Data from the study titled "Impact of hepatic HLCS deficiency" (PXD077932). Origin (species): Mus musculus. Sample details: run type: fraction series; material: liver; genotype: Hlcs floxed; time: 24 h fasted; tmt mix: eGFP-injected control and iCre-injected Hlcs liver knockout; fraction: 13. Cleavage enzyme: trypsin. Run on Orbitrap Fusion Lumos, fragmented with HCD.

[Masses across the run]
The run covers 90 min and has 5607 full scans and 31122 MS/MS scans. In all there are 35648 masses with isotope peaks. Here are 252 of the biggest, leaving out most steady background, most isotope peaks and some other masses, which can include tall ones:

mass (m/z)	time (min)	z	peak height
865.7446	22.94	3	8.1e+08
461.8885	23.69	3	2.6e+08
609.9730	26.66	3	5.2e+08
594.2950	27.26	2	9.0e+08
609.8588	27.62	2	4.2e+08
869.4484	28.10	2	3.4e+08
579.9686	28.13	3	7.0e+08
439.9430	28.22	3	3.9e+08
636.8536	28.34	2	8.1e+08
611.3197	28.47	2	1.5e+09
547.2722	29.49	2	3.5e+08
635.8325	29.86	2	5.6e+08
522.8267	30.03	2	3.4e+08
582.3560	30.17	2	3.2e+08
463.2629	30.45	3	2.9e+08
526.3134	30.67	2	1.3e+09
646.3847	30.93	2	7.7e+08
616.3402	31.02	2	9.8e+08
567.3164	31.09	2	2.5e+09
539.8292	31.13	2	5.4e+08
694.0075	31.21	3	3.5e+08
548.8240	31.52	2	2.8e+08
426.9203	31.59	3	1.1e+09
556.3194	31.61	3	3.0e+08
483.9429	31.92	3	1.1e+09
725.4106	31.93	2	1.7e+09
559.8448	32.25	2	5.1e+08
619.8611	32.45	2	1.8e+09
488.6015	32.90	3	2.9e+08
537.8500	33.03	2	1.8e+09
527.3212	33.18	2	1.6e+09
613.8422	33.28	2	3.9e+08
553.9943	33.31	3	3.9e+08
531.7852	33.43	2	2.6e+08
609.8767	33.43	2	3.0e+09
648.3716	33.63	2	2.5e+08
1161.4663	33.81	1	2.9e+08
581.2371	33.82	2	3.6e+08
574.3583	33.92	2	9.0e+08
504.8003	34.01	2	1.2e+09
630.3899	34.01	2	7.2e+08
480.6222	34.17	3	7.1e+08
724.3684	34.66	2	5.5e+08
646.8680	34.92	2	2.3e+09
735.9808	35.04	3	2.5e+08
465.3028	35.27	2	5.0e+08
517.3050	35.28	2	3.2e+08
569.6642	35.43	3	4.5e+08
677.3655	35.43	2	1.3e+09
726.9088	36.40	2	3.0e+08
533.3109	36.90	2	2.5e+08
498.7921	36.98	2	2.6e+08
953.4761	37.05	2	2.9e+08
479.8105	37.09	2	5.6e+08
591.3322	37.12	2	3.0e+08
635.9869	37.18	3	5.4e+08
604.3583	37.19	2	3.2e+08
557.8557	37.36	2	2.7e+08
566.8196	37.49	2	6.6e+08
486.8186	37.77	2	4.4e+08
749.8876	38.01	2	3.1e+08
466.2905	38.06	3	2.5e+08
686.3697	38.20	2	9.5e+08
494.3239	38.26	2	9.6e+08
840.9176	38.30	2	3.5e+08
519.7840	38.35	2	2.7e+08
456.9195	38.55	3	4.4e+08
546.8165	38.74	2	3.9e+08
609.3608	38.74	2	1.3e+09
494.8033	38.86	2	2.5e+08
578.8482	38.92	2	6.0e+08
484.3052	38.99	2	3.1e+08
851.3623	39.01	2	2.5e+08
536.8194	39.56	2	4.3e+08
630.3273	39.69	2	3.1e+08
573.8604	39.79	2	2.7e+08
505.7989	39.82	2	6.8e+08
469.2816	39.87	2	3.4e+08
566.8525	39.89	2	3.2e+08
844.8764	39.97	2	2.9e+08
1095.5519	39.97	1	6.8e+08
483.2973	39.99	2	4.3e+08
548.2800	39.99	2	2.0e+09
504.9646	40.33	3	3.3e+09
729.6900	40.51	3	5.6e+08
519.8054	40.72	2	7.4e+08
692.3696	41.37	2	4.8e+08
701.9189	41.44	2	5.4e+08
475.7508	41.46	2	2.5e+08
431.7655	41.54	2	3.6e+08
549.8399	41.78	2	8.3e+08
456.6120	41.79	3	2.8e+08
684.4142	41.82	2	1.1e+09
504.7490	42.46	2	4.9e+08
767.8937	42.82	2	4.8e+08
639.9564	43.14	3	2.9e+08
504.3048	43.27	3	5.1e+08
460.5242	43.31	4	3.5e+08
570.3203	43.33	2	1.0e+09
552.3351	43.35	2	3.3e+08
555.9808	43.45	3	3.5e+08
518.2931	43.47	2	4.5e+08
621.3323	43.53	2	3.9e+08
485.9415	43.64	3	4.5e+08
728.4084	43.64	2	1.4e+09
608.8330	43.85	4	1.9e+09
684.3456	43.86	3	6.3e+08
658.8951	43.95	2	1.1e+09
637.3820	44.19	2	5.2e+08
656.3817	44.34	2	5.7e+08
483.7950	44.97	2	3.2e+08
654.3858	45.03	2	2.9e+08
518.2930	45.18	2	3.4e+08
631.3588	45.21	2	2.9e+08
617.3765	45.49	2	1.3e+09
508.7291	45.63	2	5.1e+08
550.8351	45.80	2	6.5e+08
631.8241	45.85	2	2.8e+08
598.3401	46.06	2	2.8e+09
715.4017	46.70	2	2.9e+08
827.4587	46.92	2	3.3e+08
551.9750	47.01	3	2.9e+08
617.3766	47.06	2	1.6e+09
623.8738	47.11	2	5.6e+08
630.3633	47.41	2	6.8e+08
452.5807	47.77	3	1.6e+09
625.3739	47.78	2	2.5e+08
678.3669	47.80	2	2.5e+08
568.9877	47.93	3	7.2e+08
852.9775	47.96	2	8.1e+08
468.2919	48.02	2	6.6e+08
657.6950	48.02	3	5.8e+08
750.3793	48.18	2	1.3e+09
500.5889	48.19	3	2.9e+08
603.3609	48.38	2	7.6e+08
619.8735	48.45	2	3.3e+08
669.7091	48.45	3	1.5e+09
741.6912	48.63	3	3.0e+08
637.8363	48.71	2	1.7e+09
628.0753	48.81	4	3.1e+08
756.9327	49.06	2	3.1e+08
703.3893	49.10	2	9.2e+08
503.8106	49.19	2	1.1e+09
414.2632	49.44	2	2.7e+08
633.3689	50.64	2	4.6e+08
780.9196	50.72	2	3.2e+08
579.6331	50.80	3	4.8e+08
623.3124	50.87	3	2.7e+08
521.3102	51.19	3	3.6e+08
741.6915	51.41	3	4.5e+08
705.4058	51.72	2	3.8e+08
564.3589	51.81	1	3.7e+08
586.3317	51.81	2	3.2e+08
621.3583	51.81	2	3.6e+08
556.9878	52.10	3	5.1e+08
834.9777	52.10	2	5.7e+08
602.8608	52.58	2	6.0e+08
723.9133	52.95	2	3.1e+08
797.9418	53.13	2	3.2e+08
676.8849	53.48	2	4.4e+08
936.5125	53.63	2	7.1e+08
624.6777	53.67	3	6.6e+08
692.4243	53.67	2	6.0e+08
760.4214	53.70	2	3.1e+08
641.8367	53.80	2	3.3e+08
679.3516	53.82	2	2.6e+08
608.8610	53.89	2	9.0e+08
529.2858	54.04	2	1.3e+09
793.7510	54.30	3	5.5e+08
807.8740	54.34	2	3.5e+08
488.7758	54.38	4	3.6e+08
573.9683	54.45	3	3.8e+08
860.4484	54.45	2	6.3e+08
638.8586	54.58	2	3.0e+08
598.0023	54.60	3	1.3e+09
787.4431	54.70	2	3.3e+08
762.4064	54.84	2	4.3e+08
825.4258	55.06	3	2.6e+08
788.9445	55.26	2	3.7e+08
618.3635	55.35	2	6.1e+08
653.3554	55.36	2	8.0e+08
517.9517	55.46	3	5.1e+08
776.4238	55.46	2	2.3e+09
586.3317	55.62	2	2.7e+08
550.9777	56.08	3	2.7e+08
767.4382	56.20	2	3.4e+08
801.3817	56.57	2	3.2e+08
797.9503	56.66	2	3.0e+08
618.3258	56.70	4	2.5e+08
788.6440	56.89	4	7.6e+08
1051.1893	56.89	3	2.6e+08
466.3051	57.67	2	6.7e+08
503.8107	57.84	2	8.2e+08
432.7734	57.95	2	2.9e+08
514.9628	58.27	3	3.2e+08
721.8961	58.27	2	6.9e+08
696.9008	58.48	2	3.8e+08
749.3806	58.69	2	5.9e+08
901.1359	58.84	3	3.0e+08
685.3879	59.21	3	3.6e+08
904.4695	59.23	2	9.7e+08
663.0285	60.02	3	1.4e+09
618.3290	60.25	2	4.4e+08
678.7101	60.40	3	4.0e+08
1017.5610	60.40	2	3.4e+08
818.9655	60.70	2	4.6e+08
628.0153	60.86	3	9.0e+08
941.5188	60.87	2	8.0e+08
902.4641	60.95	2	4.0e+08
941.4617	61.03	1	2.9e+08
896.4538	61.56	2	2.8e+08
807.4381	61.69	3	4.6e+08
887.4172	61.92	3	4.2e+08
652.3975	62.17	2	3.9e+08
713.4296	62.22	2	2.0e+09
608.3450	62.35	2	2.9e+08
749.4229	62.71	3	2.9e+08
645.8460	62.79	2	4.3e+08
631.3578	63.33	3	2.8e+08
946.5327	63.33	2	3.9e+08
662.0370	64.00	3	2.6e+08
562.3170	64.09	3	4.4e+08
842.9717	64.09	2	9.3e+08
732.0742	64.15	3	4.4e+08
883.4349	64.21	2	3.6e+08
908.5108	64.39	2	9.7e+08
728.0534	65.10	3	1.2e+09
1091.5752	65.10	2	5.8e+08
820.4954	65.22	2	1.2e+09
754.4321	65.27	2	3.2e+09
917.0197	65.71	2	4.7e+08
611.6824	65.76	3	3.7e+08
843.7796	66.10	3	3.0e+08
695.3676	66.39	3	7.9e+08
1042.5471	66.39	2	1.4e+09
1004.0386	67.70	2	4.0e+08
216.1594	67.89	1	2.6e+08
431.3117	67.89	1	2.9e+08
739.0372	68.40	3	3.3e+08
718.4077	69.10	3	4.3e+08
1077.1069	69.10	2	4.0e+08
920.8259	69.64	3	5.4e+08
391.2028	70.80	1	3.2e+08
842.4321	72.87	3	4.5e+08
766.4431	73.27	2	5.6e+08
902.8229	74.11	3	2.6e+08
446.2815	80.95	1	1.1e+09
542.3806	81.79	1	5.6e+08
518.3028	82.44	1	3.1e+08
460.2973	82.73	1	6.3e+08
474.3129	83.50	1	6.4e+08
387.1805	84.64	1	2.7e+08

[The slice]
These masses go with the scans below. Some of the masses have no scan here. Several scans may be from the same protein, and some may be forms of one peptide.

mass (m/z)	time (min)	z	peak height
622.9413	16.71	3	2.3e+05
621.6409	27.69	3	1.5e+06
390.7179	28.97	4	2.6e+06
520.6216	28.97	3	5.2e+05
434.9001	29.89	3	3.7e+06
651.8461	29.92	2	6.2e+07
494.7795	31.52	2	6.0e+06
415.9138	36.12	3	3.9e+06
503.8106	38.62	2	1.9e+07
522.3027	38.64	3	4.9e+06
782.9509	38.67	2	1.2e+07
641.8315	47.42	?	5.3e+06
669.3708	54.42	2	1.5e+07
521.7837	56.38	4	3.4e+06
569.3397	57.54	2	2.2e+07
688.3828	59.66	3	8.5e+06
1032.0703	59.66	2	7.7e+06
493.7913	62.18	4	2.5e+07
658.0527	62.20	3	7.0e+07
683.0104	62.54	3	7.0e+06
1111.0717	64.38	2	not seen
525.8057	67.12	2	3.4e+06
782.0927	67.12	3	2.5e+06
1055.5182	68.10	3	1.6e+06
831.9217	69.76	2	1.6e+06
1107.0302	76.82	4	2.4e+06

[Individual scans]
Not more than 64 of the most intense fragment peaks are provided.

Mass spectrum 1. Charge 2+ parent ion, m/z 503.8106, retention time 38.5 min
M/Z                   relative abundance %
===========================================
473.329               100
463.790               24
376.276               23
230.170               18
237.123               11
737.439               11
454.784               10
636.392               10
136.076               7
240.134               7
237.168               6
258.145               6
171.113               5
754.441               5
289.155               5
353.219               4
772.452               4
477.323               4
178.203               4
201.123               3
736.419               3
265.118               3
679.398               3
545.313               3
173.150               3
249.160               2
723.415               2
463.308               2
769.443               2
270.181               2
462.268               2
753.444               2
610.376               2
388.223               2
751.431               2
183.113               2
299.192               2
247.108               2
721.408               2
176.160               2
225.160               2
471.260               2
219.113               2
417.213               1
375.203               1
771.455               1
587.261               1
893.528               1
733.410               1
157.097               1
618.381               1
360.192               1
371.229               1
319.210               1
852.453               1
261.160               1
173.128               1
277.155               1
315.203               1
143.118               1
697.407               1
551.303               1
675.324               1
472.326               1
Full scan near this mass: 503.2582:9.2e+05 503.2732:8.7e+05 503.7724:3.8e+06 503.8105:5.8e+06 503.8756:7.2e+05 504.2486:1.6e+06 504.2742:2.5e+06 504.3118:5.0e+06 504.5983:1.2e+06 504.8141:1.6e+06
Candidate sequences:
1. LGVTYPK(+229.16) (confident, 99%)
Labelled peaks:
136.076 → immonium Y
143.118 → a2
157.097 → internal GV
171.113 → b2
173.128 → internal VT-28
183.113 → internal VT-18
201.123 → internal VT
230.170 → intact tag
237.123 → internal TY-28
240.134 → internal GVT-18
247.108 → internal TY-18
258.145 → internal GVT
265.118 → internal TY
270.181 → b3
353.219 → b4-18
371.229 → b4
376.276 → y1
473.329 → y2
618.381 → y3-18
636.392 → y3
737.439 → y4
893.528 → y6

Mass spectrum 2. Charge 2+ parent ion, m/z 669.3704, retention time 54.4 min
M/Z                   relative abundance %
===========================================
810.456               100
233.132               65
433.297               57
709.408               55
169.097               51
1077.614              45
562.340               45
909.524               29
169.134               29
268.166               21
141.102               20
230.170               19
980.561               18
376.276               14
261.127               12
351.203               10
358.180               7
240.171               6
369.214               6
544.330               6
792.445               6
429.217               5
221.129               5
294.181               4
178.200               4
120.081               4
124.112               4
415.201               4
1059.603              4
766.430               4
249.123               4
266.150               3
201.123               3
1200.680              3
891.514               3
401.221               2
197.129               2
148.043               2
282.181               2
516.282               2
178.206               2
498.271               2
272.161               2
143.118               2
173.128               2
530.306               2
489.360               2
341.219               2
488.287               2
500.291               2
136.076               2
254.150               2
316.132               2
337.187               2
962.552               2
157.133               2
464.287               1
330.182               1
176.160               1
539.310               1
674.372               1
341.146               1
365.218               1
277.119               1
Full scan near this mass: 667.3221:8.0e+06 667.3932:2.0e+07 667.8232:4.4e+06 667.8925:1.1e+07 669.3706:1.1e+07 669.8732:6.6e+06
Candidate sequences:
1. M(+15.99)LPAVTFEGK(+229.16) (confident, 99%)
Labelled peaks:
120.081 → immonium F
141.102 → internal PA-28
169.097 → internal PA
173.128 → internal VT-28
197.129 → b2-64
201.123 → internal VT
221.129 → internal TF-28
230.170 → intact tag
233.132 → a2
249.123 → internal TF
254.150 → internal AVT-18
261.127 → b2
268.166 → internal PAV
272.161 → internal AVT
277.119 → internal FE
282.181 → internal LPA
294.181 → b3-64
330.182 → a3
358.180 → b3
365.218 → b4-64
369.214 → internal PAVT
376.276 → y1
401.221 → a4
429.217 → b4
433.297 → y2
464.287 → b5-64
516.282 → internal PAVTF
530.306 → y8-18^2+
539.310 → y8^2+
544.330 → y3-18
562.340 → y3
709.408 → y4
792.445 → y5-18
810.456 → y5
891.514 → y6-18
909.524 → y6
962.552 → y7-18
980.561 → y7
1059.603 → y8-18
1077.614 → y8

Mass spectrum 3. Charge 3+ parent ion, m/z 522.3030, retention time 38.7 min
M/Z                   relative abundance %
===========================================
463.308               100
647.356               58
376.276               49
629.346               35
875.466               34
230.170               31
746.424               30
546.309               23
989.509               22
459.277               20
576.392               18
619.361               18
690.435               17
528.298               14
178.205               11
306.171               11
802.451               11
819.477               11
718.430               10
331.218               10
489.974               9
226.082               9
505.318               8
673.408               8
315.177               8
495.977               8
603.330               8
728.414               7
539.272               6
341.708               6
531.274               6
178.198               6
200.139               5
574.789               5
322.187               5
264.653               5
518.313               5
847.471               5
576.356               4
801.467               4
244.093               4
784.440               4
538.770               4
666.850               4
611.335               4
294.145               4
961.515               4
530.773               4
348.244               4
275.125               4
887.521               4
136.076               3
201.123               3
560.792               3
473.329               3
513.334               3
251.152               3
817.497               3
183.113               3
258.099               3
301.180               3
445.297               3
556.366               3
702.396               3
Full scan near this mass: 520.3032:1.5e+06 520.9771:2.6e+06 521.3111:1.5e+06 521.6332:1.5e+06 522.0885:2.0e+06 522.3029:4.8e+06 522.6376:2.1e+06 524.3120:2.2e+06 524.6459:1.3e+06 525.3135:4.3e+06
Candidate sequences:
1. (+229.16)-TQSTVENLSK(+229.16) (confident, 99%)
Labelled peaks:
183.113 → internal TV-18
201.123 → internal TV
226.082 → internal EN-18
230.170 → intact tag
244.093 → internal EN
331.218 → b1
376.276 → y1
445.297 → y2-18
459.277 → b2
463.308 → y2
518.313 → a3
528.298 → b3-18
546.309 → b3
576.392 → y3
619.361 → a4
629.346 → b4-18
647.356 → b4
673.408 → y4-17
690.435 → y4
718.430 → a5
728.414 → b5-18
746.424 → b5
801.467 → y5-18
802.451 → y5-17
819.477 → y5
847.471 → a6
875.466 → b6
961.515 → a7
989.509 → b7

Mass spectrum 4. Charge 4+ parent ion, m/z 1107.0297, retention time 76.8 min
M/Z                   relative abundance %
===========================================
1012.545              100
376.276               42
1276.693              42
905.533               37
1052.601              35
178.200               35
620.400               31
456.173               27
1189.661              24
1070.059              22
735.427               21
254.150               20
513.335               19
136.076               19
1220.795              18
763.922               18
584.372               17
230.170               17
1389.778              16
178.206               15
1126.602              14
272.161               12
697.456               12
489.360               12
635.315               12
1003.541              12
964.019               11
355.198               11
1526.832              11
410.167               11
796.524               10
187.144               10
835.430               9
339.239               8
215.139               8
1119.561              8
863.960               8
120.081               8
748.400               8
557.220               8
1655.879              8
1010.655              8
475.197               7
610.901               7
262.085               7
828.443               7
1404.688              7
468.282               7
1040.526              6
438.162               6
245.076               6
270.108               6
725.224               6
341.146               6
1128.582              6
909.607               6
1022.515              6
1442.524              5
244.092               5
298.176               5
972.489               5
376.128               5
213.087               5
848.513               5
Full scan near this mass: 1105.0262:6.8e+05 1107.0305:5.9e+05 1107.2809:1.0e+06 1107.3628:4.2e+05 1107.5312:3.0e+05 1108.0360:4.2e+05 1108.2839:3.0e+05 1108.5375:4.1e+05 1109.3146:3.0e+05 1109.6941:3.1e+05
Candidate sequences:
1. LGTITPDGADVYSYDEDDM(+15.99)VLDPSLAEHLSHFGIDMLK(+229.16) (confident, 99%)
Labelled peaks:
120.081 → immonium F
136.076 → immonium Y
187.144 → internal TI-28
213.087 → internal PD
215.139 → internal TI
230.170 → intact tag
244.092 → internal DGA
245.076 → internal DE
254.150 → b3-18
270.108 → internal PDG
272.161 → b3
298.176 → internal PSL
341.146 → internal PDGA
376.276 → y1
456.173 → internal PDGAD
468.282 → b5-18
489.360 → y2
620.400 → y3
635.315 → internal PSLAEH
735.427 → y4
763.922 → y11^2+
828.443 → y12^2+
848.513 → y5
863.960 → y13^2+
905.533 → y6
964.019 → y15^2+
1003.541 → y16-18^2+
1012.545 → y16^2+
1022.515 → b11-18
1040.526 → b11
1052.601 → y7
1070.059 → y17^2+
1126.602 → y18^2+
1189.661 → y8
1276.693 → y9
1389.778 → y10
1526.832 → y11
1655.879 → y12

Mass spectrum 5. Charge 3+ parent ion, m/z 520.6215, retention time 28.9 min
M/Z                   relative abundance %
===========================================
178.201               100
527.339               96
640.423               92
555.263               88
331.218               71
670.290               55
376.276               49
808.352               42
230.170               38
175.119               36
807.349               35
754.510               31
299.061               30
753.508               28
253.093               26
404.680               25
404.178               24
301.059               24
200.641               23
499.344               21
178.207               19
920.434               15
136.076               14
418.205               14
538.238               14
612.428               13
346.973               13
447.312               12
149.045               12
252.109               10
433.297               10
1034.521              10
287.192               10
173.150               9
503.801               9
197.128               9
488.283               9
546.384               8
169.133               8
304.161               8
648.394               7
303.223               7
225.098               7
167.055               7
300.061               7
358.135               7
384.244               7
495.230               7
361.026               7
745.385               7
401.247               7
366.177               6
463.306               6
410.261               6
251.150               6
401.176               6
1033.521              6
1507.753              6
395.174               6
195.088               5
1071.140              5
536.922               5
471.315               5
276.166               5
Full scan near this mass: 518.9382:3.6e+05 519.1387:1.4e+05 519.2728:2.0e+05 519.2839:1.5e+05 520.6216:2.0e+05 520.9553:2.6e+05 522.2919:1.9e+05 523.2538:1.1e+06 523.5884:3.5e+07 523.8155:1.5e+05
Candidate sequences:
1. (+229.16)-TPVLLHDHNER (confident, 99%)
Labelled peaks:
169.133 → internal PV-28
175.119 → y1
197.128 → internal PV
225.098 → internal HD-28
230.170 → intact tag
251.150 → internal LH
252.109 → internal HN
253.093 → internal HD
303.223 → a1
304.161 → y2
331.218 → b1
366.177 → internal LHD
395.174 → y6-18^2+
401.176 → y3-17
404.178 → y6^2+
410.261 → b2-18
418.205 → y3
463.306 → internal VLLH
499.344 → a3
527.339 → b3
538.238 → y4-17
555.263 → y4
612.428 → a4
640.423 → b4
670.290 → y5
753.508 → b5
807.349 → y6
920.434 → y7
1033.521 → y8

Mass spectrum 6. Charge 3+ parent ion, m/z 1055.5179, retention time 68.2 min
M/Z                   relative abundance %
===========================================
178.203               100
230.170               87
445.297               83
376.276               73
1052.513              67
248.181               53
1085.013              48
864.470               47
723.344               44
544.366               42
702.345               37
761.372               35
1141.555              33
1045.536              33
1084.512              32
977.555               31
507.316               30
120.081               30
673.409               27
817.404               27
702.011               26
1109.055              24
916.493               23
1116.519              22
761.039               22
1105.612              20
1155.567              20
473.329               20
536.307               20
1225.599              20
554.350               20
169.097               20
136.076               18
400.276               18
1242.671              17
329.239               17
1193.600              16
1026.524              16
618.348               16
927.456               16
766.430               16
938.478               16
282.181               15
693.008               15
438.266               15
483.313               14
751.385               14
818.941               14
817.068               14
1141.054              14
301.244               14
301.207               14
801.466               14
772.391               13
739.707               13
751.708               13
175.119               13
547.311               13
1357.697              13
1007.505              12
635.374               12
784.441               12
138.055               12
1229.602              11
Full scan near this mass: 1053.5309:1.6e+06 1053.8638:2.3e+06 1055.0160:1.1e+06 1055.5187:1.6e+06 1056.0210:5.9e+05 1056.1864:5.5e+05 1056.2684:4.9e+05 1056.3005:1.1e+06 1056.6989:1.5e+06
Candidate sequences:
1. (+229.16)-VAM(+15.99)APDGN(+0.98)GGLYC(+57.02)ALADHQILEDMK(+229.16) (probable, 90%)
Labelled peaks:
136.076 → immonium Y
230.170 → intact tag
301.244 → a1
329.239 → b1
376.276 → y1
400.276 → b2
483.313 → b3-64
507.316 → y2
547.311 → b3
554.350 → b4-64
618.348 → b4
751.385 → y4
766.430 → b6-64
864.470 → y5
938.478 → b8-64
977.555 → y6
1105.612 → y7
1116.519 → b10
1229.602 → b11
1242.671 → y8
1357.697 → y9

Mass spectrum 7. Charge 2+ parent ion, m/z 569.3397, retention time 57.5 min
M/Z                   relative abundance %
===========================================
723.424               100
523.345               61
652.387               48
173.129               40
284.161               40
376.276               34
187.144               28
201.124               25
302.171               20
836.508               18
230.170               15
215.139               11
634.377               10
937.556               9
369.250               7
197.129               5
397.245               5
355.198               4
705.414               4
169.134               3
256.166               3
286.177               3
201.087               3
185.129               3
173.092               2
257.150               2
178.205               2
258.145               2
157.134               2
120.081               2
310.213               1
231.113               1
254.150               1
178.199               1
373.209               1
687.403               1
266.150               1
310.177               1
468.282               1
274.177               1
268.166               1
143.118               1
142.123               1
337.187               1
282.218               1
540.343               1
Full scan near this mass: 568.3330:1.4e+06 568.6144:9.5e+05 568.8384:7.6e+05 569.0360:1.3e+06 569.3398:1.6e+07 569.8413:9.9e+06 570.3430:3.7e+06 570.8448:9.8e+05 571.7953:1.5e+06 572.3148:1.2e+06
Candidate sequences:
1. SLTIAEFK(+229.16) (confident, 99%)
Labelled peaks:
120.081 → immonium F
157.134 → internal IA-28
173.092 → internal AE-28
173.129 → a2
185.129 → internal IA
187.144 → internal LT-28
197.129 → internal LT-18
201.087 → internal AE
201.124 → b2
215.139 → internal LT
230.170 → intact tag
268.166 → internal TIA-18
274.177 → a3
284.161 → b3-18
286.177 → internal TIA
302.171 → b3
376.276 → y1
397.245 → b4-18
468.282 → b5-18
523.345 → y2
634.377 → y3-18
652.387 → y3
705.414 → y4-18
723.424 → y4
836.508 → y5
937.556 → y6

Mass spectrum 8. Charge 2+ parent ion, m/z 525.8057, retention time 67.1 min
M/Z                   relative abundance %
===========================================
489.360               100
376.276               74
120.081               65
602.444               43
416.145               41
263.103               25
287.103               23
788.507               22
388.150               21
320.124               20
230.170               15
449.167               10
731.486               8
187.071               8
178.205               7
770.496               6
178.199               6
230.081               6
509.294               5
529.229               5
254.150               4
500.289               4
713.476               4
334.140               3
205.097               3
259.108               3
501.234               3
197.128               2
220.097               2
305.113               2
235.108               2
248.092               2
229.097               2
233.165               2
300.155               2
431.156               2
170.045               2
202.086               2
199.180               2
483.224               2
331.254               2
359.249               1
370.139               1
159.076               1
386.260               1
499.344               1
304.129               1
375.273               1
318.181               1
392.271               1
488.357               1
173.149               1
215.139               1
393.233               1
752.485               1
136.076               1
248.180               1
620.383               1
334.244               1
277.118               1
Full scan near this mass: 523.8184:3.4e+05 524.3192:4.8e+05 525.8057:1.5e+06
Candidate sequences:
1. (+42.01)-SGDFLIK(+229.16) (possible, 45%)
2. (+42.01)-SGDFILK(+229.16) (possible, 45%)
Labelled peaks, assuming the first:
120.081 → immonium F
159.076 → a2
187.071 → b2
230.170 → intact tag
235.108 → internal DF-28
263.103 → internal DF
320.124 → internal GDF
359.249 → y1-17
376.276 → y1
431.156 → b4-18
449.167 → b4
489.360 → y2
602.444 → y3

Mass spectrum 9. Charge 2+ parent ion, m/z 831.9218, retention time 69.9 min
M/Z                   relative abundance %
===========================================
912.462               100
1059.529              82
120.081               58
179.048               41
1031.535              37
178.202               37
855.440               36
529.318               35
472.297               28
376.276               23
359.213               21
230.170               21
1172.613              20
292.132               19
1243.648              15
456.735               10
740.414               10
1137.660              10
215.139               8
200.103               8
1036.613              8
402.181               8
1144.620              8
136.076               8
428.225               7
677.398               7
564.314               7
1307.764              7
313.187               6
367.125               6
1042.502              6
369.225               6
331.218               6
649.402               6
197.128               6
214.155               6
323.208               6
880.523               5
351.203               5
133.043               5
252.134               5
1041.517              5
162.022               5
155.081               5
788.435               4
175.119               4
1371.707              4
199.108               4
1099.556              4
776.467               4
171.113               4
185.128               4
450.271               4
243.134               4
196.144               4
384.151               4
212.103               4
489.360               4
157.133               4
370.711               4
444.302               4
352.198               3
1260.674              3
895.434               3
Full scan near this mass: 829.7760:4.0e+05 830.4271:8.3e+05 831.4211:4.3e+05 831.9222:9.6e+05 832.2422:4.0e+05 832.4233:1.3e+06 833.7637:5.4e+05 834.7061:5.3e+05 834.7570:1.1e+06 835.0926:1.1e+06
Candidate sequences:
1. (+229.16)-EIGPNDGFLAQLC(+57.02) (confident, 99%)
Labelled peaks:
120.081 → immonium F
133.043 → immonium C(cam)
155.081 → internal GP
157.133 → internal LA-28
171.113 → internal IG
179.048 → y1
185.128 → internal LA
200.103 → internal AQ
212.103 → internal PN
230.170 → intact tag
292.132 → y2
313.187 → internal LAQ
331.218 → a1
359.213 → b1
384.151 → internal GPND
402.181 → y3-18
444.302 → a2
472.297 → b2
529.318 → b3
740.414 → b5
855.440 → b6
895.434 → b7-17
912.462 → b7
1031.535 → a8
1041.517 → b8-18
1042.502 → b8-17
1059.529 → b8
1144.620 → a9
1172.613 → b9
1243.648 → b10
1371.707 → b11

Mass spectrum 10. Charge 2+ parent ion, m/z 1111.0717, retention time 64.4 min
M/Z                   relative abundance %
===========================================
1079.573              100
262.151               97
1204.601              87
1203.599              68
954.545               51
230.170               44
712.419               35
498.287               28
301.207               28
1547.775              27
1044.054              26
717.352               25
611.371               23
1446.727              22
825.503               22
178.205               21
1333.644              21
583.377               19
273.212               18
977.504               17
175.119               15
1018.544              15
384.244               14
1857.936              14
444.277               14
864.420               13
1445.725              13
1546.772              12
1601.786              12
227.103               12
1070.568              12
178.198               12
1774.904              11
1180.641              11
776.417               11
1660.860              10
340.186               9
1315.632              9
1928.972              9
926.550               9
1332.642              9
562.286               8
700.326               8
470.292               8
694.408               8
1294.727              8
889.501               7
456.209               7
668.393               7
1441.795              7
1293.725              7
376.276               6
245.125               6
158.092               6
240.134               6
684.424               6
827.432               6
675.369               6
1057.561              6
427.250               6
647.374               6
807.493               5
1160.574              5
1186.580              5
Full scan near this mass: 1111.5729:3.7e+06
Candidate sequences:
1. (+229.16)-AM(+15.99)NLTLEPEIFPAATDSR (confident, 99%)
Labelled peaks:
158.092 → y1-17
175.119 → y1
230.170 → intact tag
240.134 → internal PAA
245.125 → y2-17
262.151 → y2
273.212 → a1
301.207 → b1
340.186 → internal LEP
384.244 → b2-64
456.209 → internal PAATD
498.287 → b3-64
562.286 → b3
611.371 → b4-64
647.374 → a4
675.369 → b4
700.326 → y7-17
712.419 → b5-64
717.352 → y7
776.417 → b5
825.503 → b6-64
864.420 → y8
889.501 → b6
954.545 → b7-64
977.504 → y9
1018.544 → b7
1180.641 → b9-64
1186.580 → y11-17
1203.599 → y11
1204.601 → y11 M+1
1293.725 → b10-64
1294.727 → b10-64 M+1
1332.642 → y12
1445.725 → y13
1546.772 → y14

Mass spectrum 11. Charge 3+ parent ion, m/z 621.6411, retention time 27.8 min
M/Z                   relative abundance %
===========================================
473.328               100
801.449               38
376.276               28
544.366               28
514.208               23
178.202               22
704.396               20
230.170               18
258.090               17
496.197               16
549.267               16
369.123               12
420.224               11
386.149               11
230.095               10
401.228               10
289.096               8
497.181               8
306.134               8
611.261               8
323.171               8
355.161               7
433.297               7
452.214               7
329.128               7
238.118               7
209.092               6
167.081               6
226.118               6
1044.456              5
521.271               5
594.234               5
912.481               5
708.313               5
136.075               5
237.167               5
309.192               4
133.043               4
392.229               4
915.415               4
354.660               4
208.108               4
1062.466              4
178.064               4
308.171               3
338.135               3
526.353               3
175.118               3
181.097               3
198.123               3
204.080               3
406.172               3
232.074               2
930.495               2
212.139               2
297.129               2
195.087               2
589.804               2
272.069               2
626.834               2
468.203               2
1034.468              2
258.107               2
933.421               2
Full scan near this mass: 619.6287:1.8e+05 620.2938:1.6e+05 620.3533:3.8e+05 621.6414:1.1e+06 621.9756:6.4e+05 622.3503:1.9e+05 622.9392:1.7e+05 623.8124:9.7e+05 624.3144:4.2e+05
Candidate sequences:
1. QPC(+57.02)QPPPQEPC(+57.02)APK(+229.16) (confident, 99%)
Labelled peaks:
133.043 → immonium C(cam)
198.123 → a2
204.080 → internal C(+57.02)A-28
208.108 → b2-18
209.092 → b2-17
226.118 → b2
230.095 → internal PC(+57.02)-28
230.170 → intact tag
232.074 → internal C(+57.02)A
237.167 → y2^2+
258.090 → internal PC(+57.02)
258.107 → internal QE
289.096 → internal C(+57.02)Q
323.171 → internal QPP
329.128 → internal PC(+57.02)A
355.161 → internal PQE
369.123 → b3-17
376.276 → y1
386.149 → b3
401.228 → y5^2+
420.224 → internal QPPP
452.214 → internal PPQE
473.328 → y2
496.197 → b4-18
497.181 → b4-17
514.208 → b4
526.353 → y3-18
544.366 → y3
549.267 → internal PPPQE
594.234 → b5-17
611.261 → b5
626.834 → y9^2+
704.396 → y4
708.313 → b6
801.449 → y5
912.481 → y6-18
915.415 → b8-18
930.495 → y6
933.421 → b8
1034.468 → a9
1044.456 → b9-18
1062.466 → b9

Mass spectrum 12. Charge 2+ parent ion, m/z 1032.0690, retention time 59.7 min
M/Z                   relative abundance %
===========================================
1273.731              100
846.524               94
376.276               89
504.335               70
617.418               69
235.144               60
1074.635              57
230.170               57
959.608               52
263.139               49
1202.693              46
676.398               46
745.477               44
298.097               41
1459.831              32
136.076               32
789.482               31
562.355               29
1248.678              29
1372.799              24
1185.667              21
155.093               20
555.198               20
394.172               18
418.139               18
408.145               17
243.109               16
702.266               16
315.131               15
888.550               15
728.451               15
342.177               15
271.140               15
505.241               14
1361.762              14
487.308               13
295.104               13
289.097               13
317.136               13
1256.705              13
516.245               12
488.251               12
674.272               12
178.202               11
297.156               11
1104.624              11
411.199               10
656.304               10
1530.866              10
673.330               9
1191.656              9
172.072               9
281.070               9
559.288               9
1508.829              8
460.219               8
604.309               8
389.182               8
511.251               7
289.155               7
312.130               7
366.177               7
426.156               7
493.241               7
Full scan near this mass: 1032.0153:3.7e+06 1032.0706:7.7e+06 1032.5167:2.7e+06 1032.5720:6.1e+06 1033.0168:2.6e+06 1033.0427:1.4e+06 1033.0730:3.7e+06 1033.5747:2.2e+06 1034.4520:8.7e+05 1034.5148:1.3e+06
Candidate sequences:
1. VYVGNASVAQDITQLQK(+229.16) (confident, 99%)
Labelled peaks:
136.076 → immonium Y
172.072 → internal GN
230.170 → intact tag
235.144 → a2
243.109 → internal GNA
263.139 → b2
271.140 → internal VGN
315.131 → internal AQD
342.177 → internal VGNA
376.276 → y1
487.308 → y2-17
504.335 → y2
516.245 → b5-17
604.309 → b6
617.418 → y3
673.330 → b7-18
728.451 → y4-17
745.477 → y4
846.524 → y5
959.608 → y6
1074.635 → y7
1185.667 → y8-17
1202.693 → y8
1256.705 → y9-17
1273.731 → y9
1372.799 → y10
1459.831 → y11
1530.866 → y12

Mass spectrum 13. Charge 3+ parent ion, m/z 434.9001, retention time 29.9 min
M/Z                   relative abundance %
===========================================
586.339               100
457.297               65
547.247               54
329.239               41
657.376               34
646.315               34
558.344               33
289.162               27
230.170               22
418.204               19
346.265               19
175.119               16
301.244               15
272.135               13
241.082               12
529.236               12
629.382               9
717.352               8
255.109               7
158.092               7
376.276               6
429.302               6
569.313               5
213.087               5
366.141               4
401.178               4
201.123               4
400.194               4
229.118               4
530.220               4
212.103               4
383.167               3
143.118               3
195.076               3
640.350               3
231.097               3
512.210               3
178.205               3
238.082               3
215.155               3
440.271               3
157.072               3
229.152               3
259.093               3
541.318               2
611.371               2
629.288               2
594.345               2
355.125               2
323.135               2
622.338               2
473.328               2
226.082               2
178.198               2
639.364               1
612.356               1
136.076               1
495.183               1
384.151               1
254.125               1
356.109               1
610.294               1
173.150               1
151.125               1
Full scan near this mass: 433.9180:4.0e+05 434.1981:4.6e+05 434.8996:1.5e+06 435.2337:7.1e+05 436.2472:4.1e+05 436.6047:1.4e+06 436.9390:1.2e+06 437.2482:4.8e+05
Candidate sequences:
1. (+229.16)-VQEAVEENR (confident, 99%)
Labelled peaks:
158.092 → y1-17
175.119 → y1
201.123 → internal VE-28
229.118 → internal VE
230.170 → intact tag
231.097 → internal EE-28
241.082 → internal EE-18
259.093 → internal EE
272.135 → y2-17
289.162 → y2
301.244 → a1
329.239 → b1
400.194 → y3-18
401.178 → y3-17
418.204 → y3
429.302 → a2
440.271 → b2-17
457.297 → b2
529.236 → y4-18
530.220 → y4-17
547.247 → y4
558.344 → a3
569.313 → b3-17
586.339 → b3
629.288 → y5-17
629.382 → a4
639.364 → b4-18
640.350 → b4-17
646.315 → y5
657.376 → b4
717.352 → y6

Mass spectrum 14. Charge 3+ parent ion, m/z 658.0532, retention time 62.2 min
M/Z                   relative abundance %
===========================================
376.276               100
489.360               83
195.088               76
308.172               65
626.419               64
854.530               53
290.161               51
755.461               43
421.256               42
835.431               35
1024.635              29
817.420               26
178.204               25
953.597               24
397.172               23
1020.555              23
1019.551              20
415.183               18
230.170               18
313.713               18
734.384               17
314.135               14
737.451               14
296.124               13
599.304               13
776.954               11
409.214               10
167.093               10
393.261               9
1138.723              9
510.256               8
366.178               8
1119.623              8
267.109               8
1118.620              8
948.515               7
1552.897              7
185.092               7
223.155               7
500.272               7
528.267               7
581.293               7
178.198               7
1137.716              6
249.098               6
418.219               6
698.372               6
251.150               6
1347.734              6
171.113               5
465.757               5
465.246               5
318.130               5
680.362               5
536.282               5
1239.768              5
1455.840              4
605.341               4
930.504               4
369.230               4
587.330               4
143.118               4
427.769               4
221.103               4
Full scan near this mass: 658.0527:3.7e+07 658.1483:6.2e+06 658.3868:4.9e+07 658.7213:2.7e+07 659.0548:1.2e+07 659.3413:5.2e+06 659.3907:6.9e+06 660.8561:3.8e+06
Candidate sequences:
1. HGLLPSETIAVVEHIK(+229.16) (confident, 99%)
Labelled peaks:
143.118 → internal GL-28
167.093 → a2
171.113 → internal GL
185.092 → internal PS
195.088 → b2
223.155 → internal HI-28
230.170 → intact tag
249.098 → internal EH-18
251.150 → internal HI
267.109 → internal EH
290.161 → b3-18
296.124 → internal PSE-18
308.172 → b3
313.713 → y3^2+
314.135 → internal PSE
318.130 → internal SET
366.178 → internal VEH
369.230 → y4-18^2+
376.276 → y1
393.261 → a4
409.214 → b8-18^2+
415.183 → internal PSET
418.219 → b8^2+
421.256 → b4
427.769 → y5^2+
465.246 → internal VVEH
465.757 → b9-18^2+
489.360 → y2
528.267 → internal PSETI
587.330 → b6-18
599.304 → internal PSETIA
605.341 → b6
626.419 → y3
734.384 → b7
737.451 → y4-18
755.461 → y4
817.420 → b8-18
835.431 → b8
854.530 → y5
930.504 → b9-18
948.515 → b9
953.597 → y6
1019.551 → b10
1020.555 → b10 M+1
1024.635 → y7
1118.620 → b11
1119.623 → b11 M+1
1137.716 → y8
1138.723 → y8 M+1

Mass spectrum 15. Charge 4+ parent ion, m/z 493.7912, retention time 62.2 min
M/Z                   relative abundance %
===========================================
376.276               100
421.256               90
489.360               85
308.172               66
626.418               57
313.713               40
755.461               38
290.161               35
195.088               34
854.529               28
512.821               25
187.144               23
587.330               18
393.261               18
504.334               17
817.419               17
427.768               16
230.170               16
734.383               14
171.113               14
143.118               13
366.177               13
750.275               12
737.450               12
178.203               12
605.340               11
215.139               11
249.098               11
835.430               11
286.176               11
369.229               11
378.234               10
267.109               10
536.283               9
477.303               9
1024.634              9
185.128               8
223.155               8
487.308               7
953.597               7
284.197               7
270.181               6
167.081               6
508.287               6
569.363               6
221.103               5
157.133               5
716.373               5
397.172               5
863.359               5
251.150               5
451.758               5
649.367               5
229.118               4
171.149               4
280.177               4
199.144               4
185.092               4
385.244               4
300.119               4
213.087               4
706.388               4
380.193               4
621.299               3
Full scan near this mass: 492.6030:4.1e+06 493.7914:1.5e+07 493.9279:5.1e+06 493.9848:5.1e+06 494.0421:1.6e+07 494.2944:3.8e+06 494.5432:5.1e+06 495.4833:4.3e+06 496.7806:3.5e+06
The same neutral mass as scan 14, at another charge and at about the same time. The peaks in common include that scan's y2, y3, y3^2+, y4, y5, y5^2+, y6 and y7.
Candidate sequences:
1. HGLLPSETIAVVEHIK(+229.16) (confident, 99%)
Labelled peaks:
143.118 → internal GL-28
157.133 → internal IA-28
167.081 → internal PS-18
171.113 → internal GL
171.149 → internal VV-28
185.092 → internal PS
185.128 → internal IA
187.144 → internal TI-28
195.088 → b2
199.144 → internal VV
215.139 → internal TI
223.155 → internal HI-28
229.118 → internal VE
230.170 → intact tag
249.098 → internal EH-18
251.150 → internal HI
267.109 → internal EH
270.181 → internal AVV
280.177 → a3
284.197 → internal GLL
286.176 → internal TIA
290.161 → b3-18
308.172 → b3
313.713 → y3^2+
366.177 → internal VEH
369.229 → y4-18^2+
376.276 → y1
378.234 → y4^2+
380.193 → internal EHI
385.244 → internal TIAV
393.261 → a4
421.256 → b4
427.768 → y5^2+
477.303 → y6^2+
489.360 → y2
512.821 → y7^2+
569.363 → y8^2+
587.330 → b6-18
605.340 → b6
626.418 → y3
706.388 → a7
716.373 → b7-18
734.383 → b7
737.450 → y4-18
755.461 → y4
817.419 → b8-18
835.430 → b8
854.529 → y5
953.597 → y6
1024.634 → y7

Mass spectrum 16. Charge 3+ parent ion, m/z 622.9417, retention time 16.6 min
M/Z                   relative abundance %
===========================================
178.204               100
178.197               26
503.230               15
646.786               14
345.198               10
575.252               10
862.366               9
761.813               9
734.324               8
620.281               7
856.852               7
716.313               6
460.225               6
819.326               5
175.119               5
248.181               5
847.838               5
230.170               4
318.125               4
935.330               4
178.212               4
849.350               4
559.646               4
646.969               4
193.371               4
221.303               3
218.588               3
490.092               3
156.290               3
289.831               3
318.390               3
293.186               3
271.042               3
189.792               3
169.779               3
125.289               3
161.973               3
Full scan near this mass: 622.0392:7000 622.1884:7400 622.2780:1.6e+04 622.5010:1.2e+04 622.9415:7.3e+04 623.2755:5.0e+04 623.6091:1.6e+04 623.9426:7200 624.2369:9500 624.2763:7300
Candidate sequences:
1. (+229.16)-N(+0.98)DDTADRDNPSTC(+57.02)R (confident, 99%)
Labelled peaks:
175.119 → y1
230.170 → intact tag
318.125 → y2-17
345.198 → b1
460.225 → b2
503.230 → y8^2+
575.252 → b3
620.281 → y5
646.786 → y11^2+
716.313 → b11^2+
734.324 → y6
761.813 → y13^2+
849.350 → y7
862.366 → b6

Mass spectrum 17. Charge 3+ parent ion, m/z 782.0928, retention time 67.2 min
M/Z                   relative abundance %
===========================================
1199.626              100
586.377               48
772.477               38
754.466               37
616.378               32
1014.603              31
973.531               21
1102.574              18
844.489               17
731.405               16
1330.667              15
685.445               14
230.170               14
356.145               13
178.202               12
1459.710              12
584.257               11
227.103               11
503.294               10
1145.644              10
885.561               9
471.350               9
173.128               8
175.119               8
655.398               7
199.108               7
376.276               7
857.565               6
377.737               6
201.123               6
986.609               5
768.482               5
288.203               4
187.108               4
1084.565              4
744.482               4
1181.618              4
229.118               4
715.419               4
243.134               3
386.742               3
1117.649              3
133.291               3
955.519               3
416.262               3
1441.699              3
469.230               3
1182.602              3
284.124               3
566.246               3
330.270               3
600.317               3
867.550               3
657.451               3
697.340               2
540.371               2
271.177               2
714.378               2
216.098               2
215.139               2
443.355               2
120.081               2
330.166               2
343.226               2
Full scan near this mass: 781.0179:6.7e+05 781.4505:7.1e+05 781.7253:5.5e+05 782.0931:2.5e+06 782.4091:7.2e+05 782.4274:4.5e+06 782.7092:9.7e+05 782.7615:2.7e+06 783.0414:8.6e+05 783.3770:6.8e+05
Candidate sequences:
1. K(+229.16)LDVSIEMPEELDISQLR (confident, 98%)
Labelled peaks:
173.128 → internal SI-28
175.119 → y1
187.108 → internal VS
199.108 → internal PE-28
201.123 → internal SI
215.139 → internal IE-28
216.098 → internal SQ
227.103 → internal PE
229.118 → internal LD
230.170 → intact tag
243.134 → internal IE
271.177 → y2-17
288.203 → y2
330.166 → internal SIE
330.270 → a1
343.226 → b4^2+
356.145 → internal PEE
377.737 → b5-18^2+
386.742 → b5^2+
416.262 → y3
443.355 → a2
469.230 → internal PEEL
471.350 → b2
503.294 → y4
584.257 → internal PEELD
586.377 → b3
600.317 → y10^2+
616.378 → y5
657.451 → a4
685.445 → b4
697.340 → internal PEELDI
714.378 → y6-17
731.405 → y6
744.482 → a5
754.466 → b5-18
772.477 → b5
844.489 → y7
857.565 → a6
867.550 → b6-18
885.561 → b6
955.519 → y8-18
973.531 → y8
986.609 → a7
1014.603 → b7
1084.565 → y9-18
1102.574 → y9
1117.649 → a8
1145.644 → b8
1181.618 → y10-18
1182.602 → y10-17
1199.626 → y10
1330.667 → y11
1441.699 → y12-18
1459.710 → y12

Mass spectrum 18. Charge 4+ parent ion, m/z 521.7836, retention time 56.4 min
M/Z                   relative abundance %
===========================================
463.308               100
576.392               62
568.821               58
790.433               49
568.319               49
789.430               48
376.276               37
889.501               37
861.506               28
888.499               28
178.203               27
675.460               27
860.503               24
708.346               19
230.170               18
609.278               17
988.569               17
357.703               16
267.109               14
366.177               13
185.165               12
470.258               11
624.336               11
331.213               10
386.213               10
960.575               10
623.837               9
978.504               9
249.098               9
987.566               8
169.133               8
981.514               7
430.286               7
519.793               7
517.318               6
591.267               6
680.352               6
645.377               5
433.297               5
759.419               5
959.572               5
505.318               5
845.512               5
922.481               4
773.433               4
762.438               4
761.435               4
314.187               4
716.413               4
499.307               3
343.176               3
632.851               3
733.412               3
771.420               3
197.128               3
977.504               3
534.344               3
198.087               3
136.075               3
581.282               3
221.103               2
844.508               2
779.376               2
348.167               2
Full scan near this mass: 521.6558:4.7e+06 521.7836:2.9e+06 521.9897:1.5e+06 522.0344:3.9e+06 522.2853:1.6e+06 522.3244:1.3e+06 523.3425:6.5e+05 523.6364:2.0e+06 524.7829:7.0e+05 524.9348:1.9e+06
Candidate sequences:
1. EHVWGVLQPVYDREK(+229.16) (confident, 99%)
Labelled peaks:
136.075 → immonium Y
230.170 → intact tag
249.098 → b2-18
267.109 → b2
331.213 → y3^2+
343.176 → internal VWG
348.167 → b3-18
366.177 → b3
376.276 → y1
470.258 → y5^2+
505.318 → y2
519.793 → y6^2+
568.319 → y7^2+
568.821 → y7^2+ M+1
581.282 → a5
591.267 → b5-18
609.278 → b5
623.837 → y8-17^2+
624.336 → y8-17^2+ M+1
680.352 → a6
708.346 → b6
759.419 → y4-17
922.481 → y5-17

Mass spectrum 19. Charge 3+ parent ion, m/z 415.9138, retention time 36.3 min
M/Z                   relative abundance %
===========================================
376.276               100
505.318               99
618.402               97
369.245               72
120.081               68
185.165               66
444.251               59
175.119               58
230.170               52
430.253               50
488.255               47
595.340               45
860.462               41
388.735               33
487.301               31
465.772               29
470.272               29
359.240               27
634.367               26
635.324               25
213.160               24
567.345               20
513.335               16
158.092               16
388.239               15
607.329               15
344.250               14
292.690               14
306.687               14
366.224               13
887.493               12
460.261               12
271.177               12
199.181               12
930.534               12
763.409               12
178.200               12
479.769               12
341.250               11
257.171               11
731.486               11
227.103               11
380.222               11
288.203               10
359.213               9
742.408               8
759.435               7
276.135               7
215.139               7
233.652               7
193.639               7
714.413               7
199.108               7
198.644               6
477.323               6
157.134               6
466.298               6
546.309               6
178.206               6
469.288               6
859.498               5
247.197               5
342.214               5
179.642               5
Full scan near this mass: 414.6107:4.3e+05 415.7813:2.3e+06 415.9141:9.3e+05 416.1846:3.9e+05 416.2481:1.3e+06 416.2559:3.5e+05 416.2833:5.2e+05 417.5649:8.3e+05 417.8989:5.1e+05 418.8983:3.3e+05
Candidate sequences:
1. (+229.16)-RPEFQALR (confident, 99%)
Labelled peaks:
120.081 → immonium F
158.092 → y1-17
175.119 → y1
193.639 → b1^2+
230.170 → intact tag
233.652 → b2-17^2+
271.177 → y2-17
288.203 → y2
306.687 → b3^2+
342.214 → y3-17
359.240 → y3
380.222 → b4^2+
444.251 → b5^2+
466.298 → b2-17
469.288 → y4-18
470.272 → y4-17
479.769 → b6^2+
487.301 → y4
595.340 → b3-17
634.367 → y5
742.408 → b4-17
759.435 → b4
763.409 → y6
859.498 → a5
860.462 → y7
887.493 → b5

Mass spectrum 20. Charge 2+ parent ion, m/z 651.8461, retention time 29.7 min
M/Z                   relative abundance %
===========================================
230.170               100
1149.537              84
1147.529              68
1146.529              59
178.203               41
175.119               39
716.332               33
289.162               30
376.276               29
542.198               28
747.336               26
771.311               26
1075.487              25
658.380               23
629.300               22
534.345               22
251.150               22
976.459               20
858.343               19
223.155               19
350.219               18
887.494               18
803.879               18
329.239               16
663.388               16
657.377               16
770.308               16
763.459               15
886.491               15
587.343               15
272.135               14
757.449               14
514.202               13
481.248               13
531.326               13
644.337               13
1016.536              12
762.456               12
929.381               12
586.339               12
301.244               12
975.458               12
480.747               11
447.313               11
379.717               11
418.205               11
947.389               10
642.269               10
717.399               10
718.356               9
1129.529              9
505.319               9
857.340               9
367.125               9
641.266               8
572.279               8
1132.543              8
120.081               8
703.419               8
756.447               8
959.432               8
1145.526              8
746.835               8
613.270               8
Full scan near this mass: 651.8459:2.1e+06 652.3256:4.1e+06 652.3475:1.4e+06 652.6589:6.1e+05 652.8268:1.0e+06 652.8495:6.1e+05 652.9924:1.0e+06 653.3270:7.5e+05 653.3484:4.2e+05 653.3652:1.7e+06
The same neutral mass as scan 13, at another charge and at about the same time. Shared peaks include scan 13's b1, b3, b4, y1, y2 and y3.
Candidate sequences:
1. (+229.16)-VQEAVEENR (probable, 90%)
Labelled peaks:
175.119 → y1
230.170 → intact tag
272.135 → y2-17
289.162 → y2
301.244 → a1
329.239 → b1
418.205 → y3
586.339 → b3
657.377 → b4
756.447 → b5

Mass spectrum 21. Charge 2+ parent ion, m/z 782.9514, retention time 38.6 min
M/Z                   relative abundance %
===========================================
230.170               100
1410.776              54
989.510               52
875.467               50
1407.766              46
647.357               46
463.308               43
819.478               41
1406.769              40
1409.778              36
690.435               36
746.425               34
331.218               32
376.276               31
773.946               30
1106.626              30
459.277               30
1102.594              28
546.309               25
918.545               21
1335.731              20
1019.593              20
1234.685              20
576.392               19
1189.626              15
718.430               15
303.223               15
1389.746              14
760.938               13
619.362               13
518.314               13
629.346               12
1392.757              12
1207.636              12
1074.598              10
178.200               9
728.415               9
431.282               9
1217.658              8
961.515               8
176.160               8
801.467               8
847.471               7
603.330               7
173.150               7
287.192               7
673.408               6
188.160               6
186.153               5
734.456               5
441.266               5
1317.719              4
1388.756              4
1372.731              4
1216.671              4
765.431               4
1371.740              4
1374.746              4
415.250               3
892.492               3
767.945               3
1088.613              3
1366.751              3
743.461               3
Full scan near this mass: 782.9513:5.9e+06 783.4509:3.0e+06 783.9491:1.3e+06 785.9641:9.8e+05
Same neutral mass as scan 3, in a different charge state and at about the same time. The peaks in common include that scan's b5, b6, b7, y1, y2, y3, y4 and y5.
Candidate sequences:
1. (+229.16)-TQSTVENLSK(+229.16) (confident, 99%)
Labelled peaks:
230.170 → intact tag
303.223 → a1
331.218 → b1
376.276 → y1
431.282 → a2
441.266 → b2-18
459.277 → b2
463.308 → y2
518.314 → a3
546.309 → b3
576.392 → y3
619.362 → a4
629.346 → b4-18
647.357 → b4
673.408 → y4-17
690.435 → y4
718.430 → a5
728.415 → b5-18
746.425 → b5
773.946 → precursor-18^2+
801.467 → y5-18
819.478 → y5
847.471 → a6
875.467 → b6
918.545 → y6
961.515 → a7
989.510 → b7
1019.593 → y7
1074.598 → a8
1088.613 → y8-18
1102.594 → b8
1106.626 → y8
1189.626 → b9
1216.671 → y9-18
1217.658 → y9-17
1234.685 → y9

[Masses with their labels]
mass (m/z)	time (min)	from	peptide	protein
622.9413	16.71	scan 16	(+229.16)-N(+0.98)DDTADRDNPSTC(+57.02)R	Uap1l1
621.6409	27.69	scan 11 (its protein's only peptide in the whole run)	QPC(+57.02)QPPPQEPC(+57.02)APK(+229.16)	Sprr1a (rests on one peptide)
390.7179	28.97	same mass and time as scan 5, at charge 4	(+229.16)-TPVLLHDHNER	Acy1
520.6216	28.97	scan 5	(+229.16)-TPVLLHDHNER	Acy1
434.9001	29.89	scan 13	(+229.16)-VQEAVEENR	Gk
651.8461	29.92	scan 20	(+229.16)-VQEAVEENR	Gk
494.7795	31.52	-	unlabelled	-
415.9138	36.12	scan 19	(+229.16)-RPEFQALR	Acy1
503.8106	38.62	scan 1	LGVTYPK(+229.16)	Uap1l1 (or a close relative)
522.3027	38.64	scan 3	(+229.16)-TQSTVENLSK(+229.16)	Gk
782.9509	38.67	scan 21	(+229.16)-TQSTVENLSK(+229.16)	Gk
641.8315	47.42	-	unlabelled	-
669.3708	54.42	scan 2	M(+15.99)LPAVTFEGK(+229.16)	Uap1l1
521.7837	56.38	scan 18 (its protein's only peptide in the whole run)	EHVWGVLQPVYDREK(+229.16)	Nudt8 (rests on one peptide)
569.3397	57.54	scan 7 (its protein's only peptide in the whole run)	SLTIAEFK(+229.16)	Tbcb (rests on one peptide)
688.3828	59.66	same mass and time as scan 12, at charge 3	VYVGNASVAQDITQLQK(+229.16)	Dusp3
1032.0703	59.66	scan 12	VYVGNASVAQDITQLQK(+229.16)	Dusp3
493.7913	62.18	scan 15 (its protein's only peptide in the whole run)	HGLLPSETIAVVEHIK(+229.16)	Plpbp (rests on one peptide)
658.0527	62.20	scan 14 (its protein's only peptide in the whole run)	HGLLPSETIAVVEHIK(+229.16)	Plpbp (rests on one peptide)
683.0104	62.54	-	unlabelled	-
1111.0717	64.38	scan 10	(+229.16)-AM(+15.99)NLTLEPEIFPAATDSR	Acy1
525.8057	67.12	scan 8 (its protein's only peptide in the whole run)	(+42.01)-SGDFLIK(+229.16) (I or L uncertain)	Mrgprb2 (or a close relative) (rests on one peptide)
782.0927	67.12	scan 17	K(+229.16)LDVSIEMPEELDISQLR	Usp5
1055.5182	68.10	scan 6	(+229.16)-VAM(+15.99)APDGN(+0.98)GGLYC(+57.02)ALADHQILEDMK(+229.16)	Uap1l1
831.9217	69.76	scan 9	(+229.16)-EIGPNDGFLAQLC(+57.02)	Dusp3
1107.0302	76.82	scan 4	LGTITPDGADVYSYDEDDM(+15.99)VLDPSLAEHLSHFGIDMLK(+229.16)	Usp5

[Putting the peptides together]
- Scans 1, 2, 6 and 16: 4 peptides of UDP-N-acetylhexosamine pyrophosphorylase-like protein 1 (Uap1l1, Q3TW96). These scans cover residues 119-125, 201-210, 219-243 and 411-424 of its 507 residues. 1 of the peptides could also come from a close relative.
- Scans 3, 13, 20 and 21: 2 peptides of Glycerol kinase (Gk, Q64516). These scans cover residues 119-128 and 164-172 of its 559 residues.
- Scans 4 and 17: 2 peptides of Ubiquitin carboxyl-terminal hydrolase 5 (Usp5, P56399). These scans cover residues 248-285 and 586-603 of its 858 residues.
- Scans 5, 10 and 19: 3 peptides of Aminoacylase-1 (Acy1, Q99JW2). These scans cover residues 161-168, 333-350 and 368-378 of its 408 residues.
- Scans 9 and 12: 2 peptides of Dual specificity protein phosphatase 3 (Dusp3, Q9D7X3). These scans cover residues 37-53 and 159-171 of its 185 residues.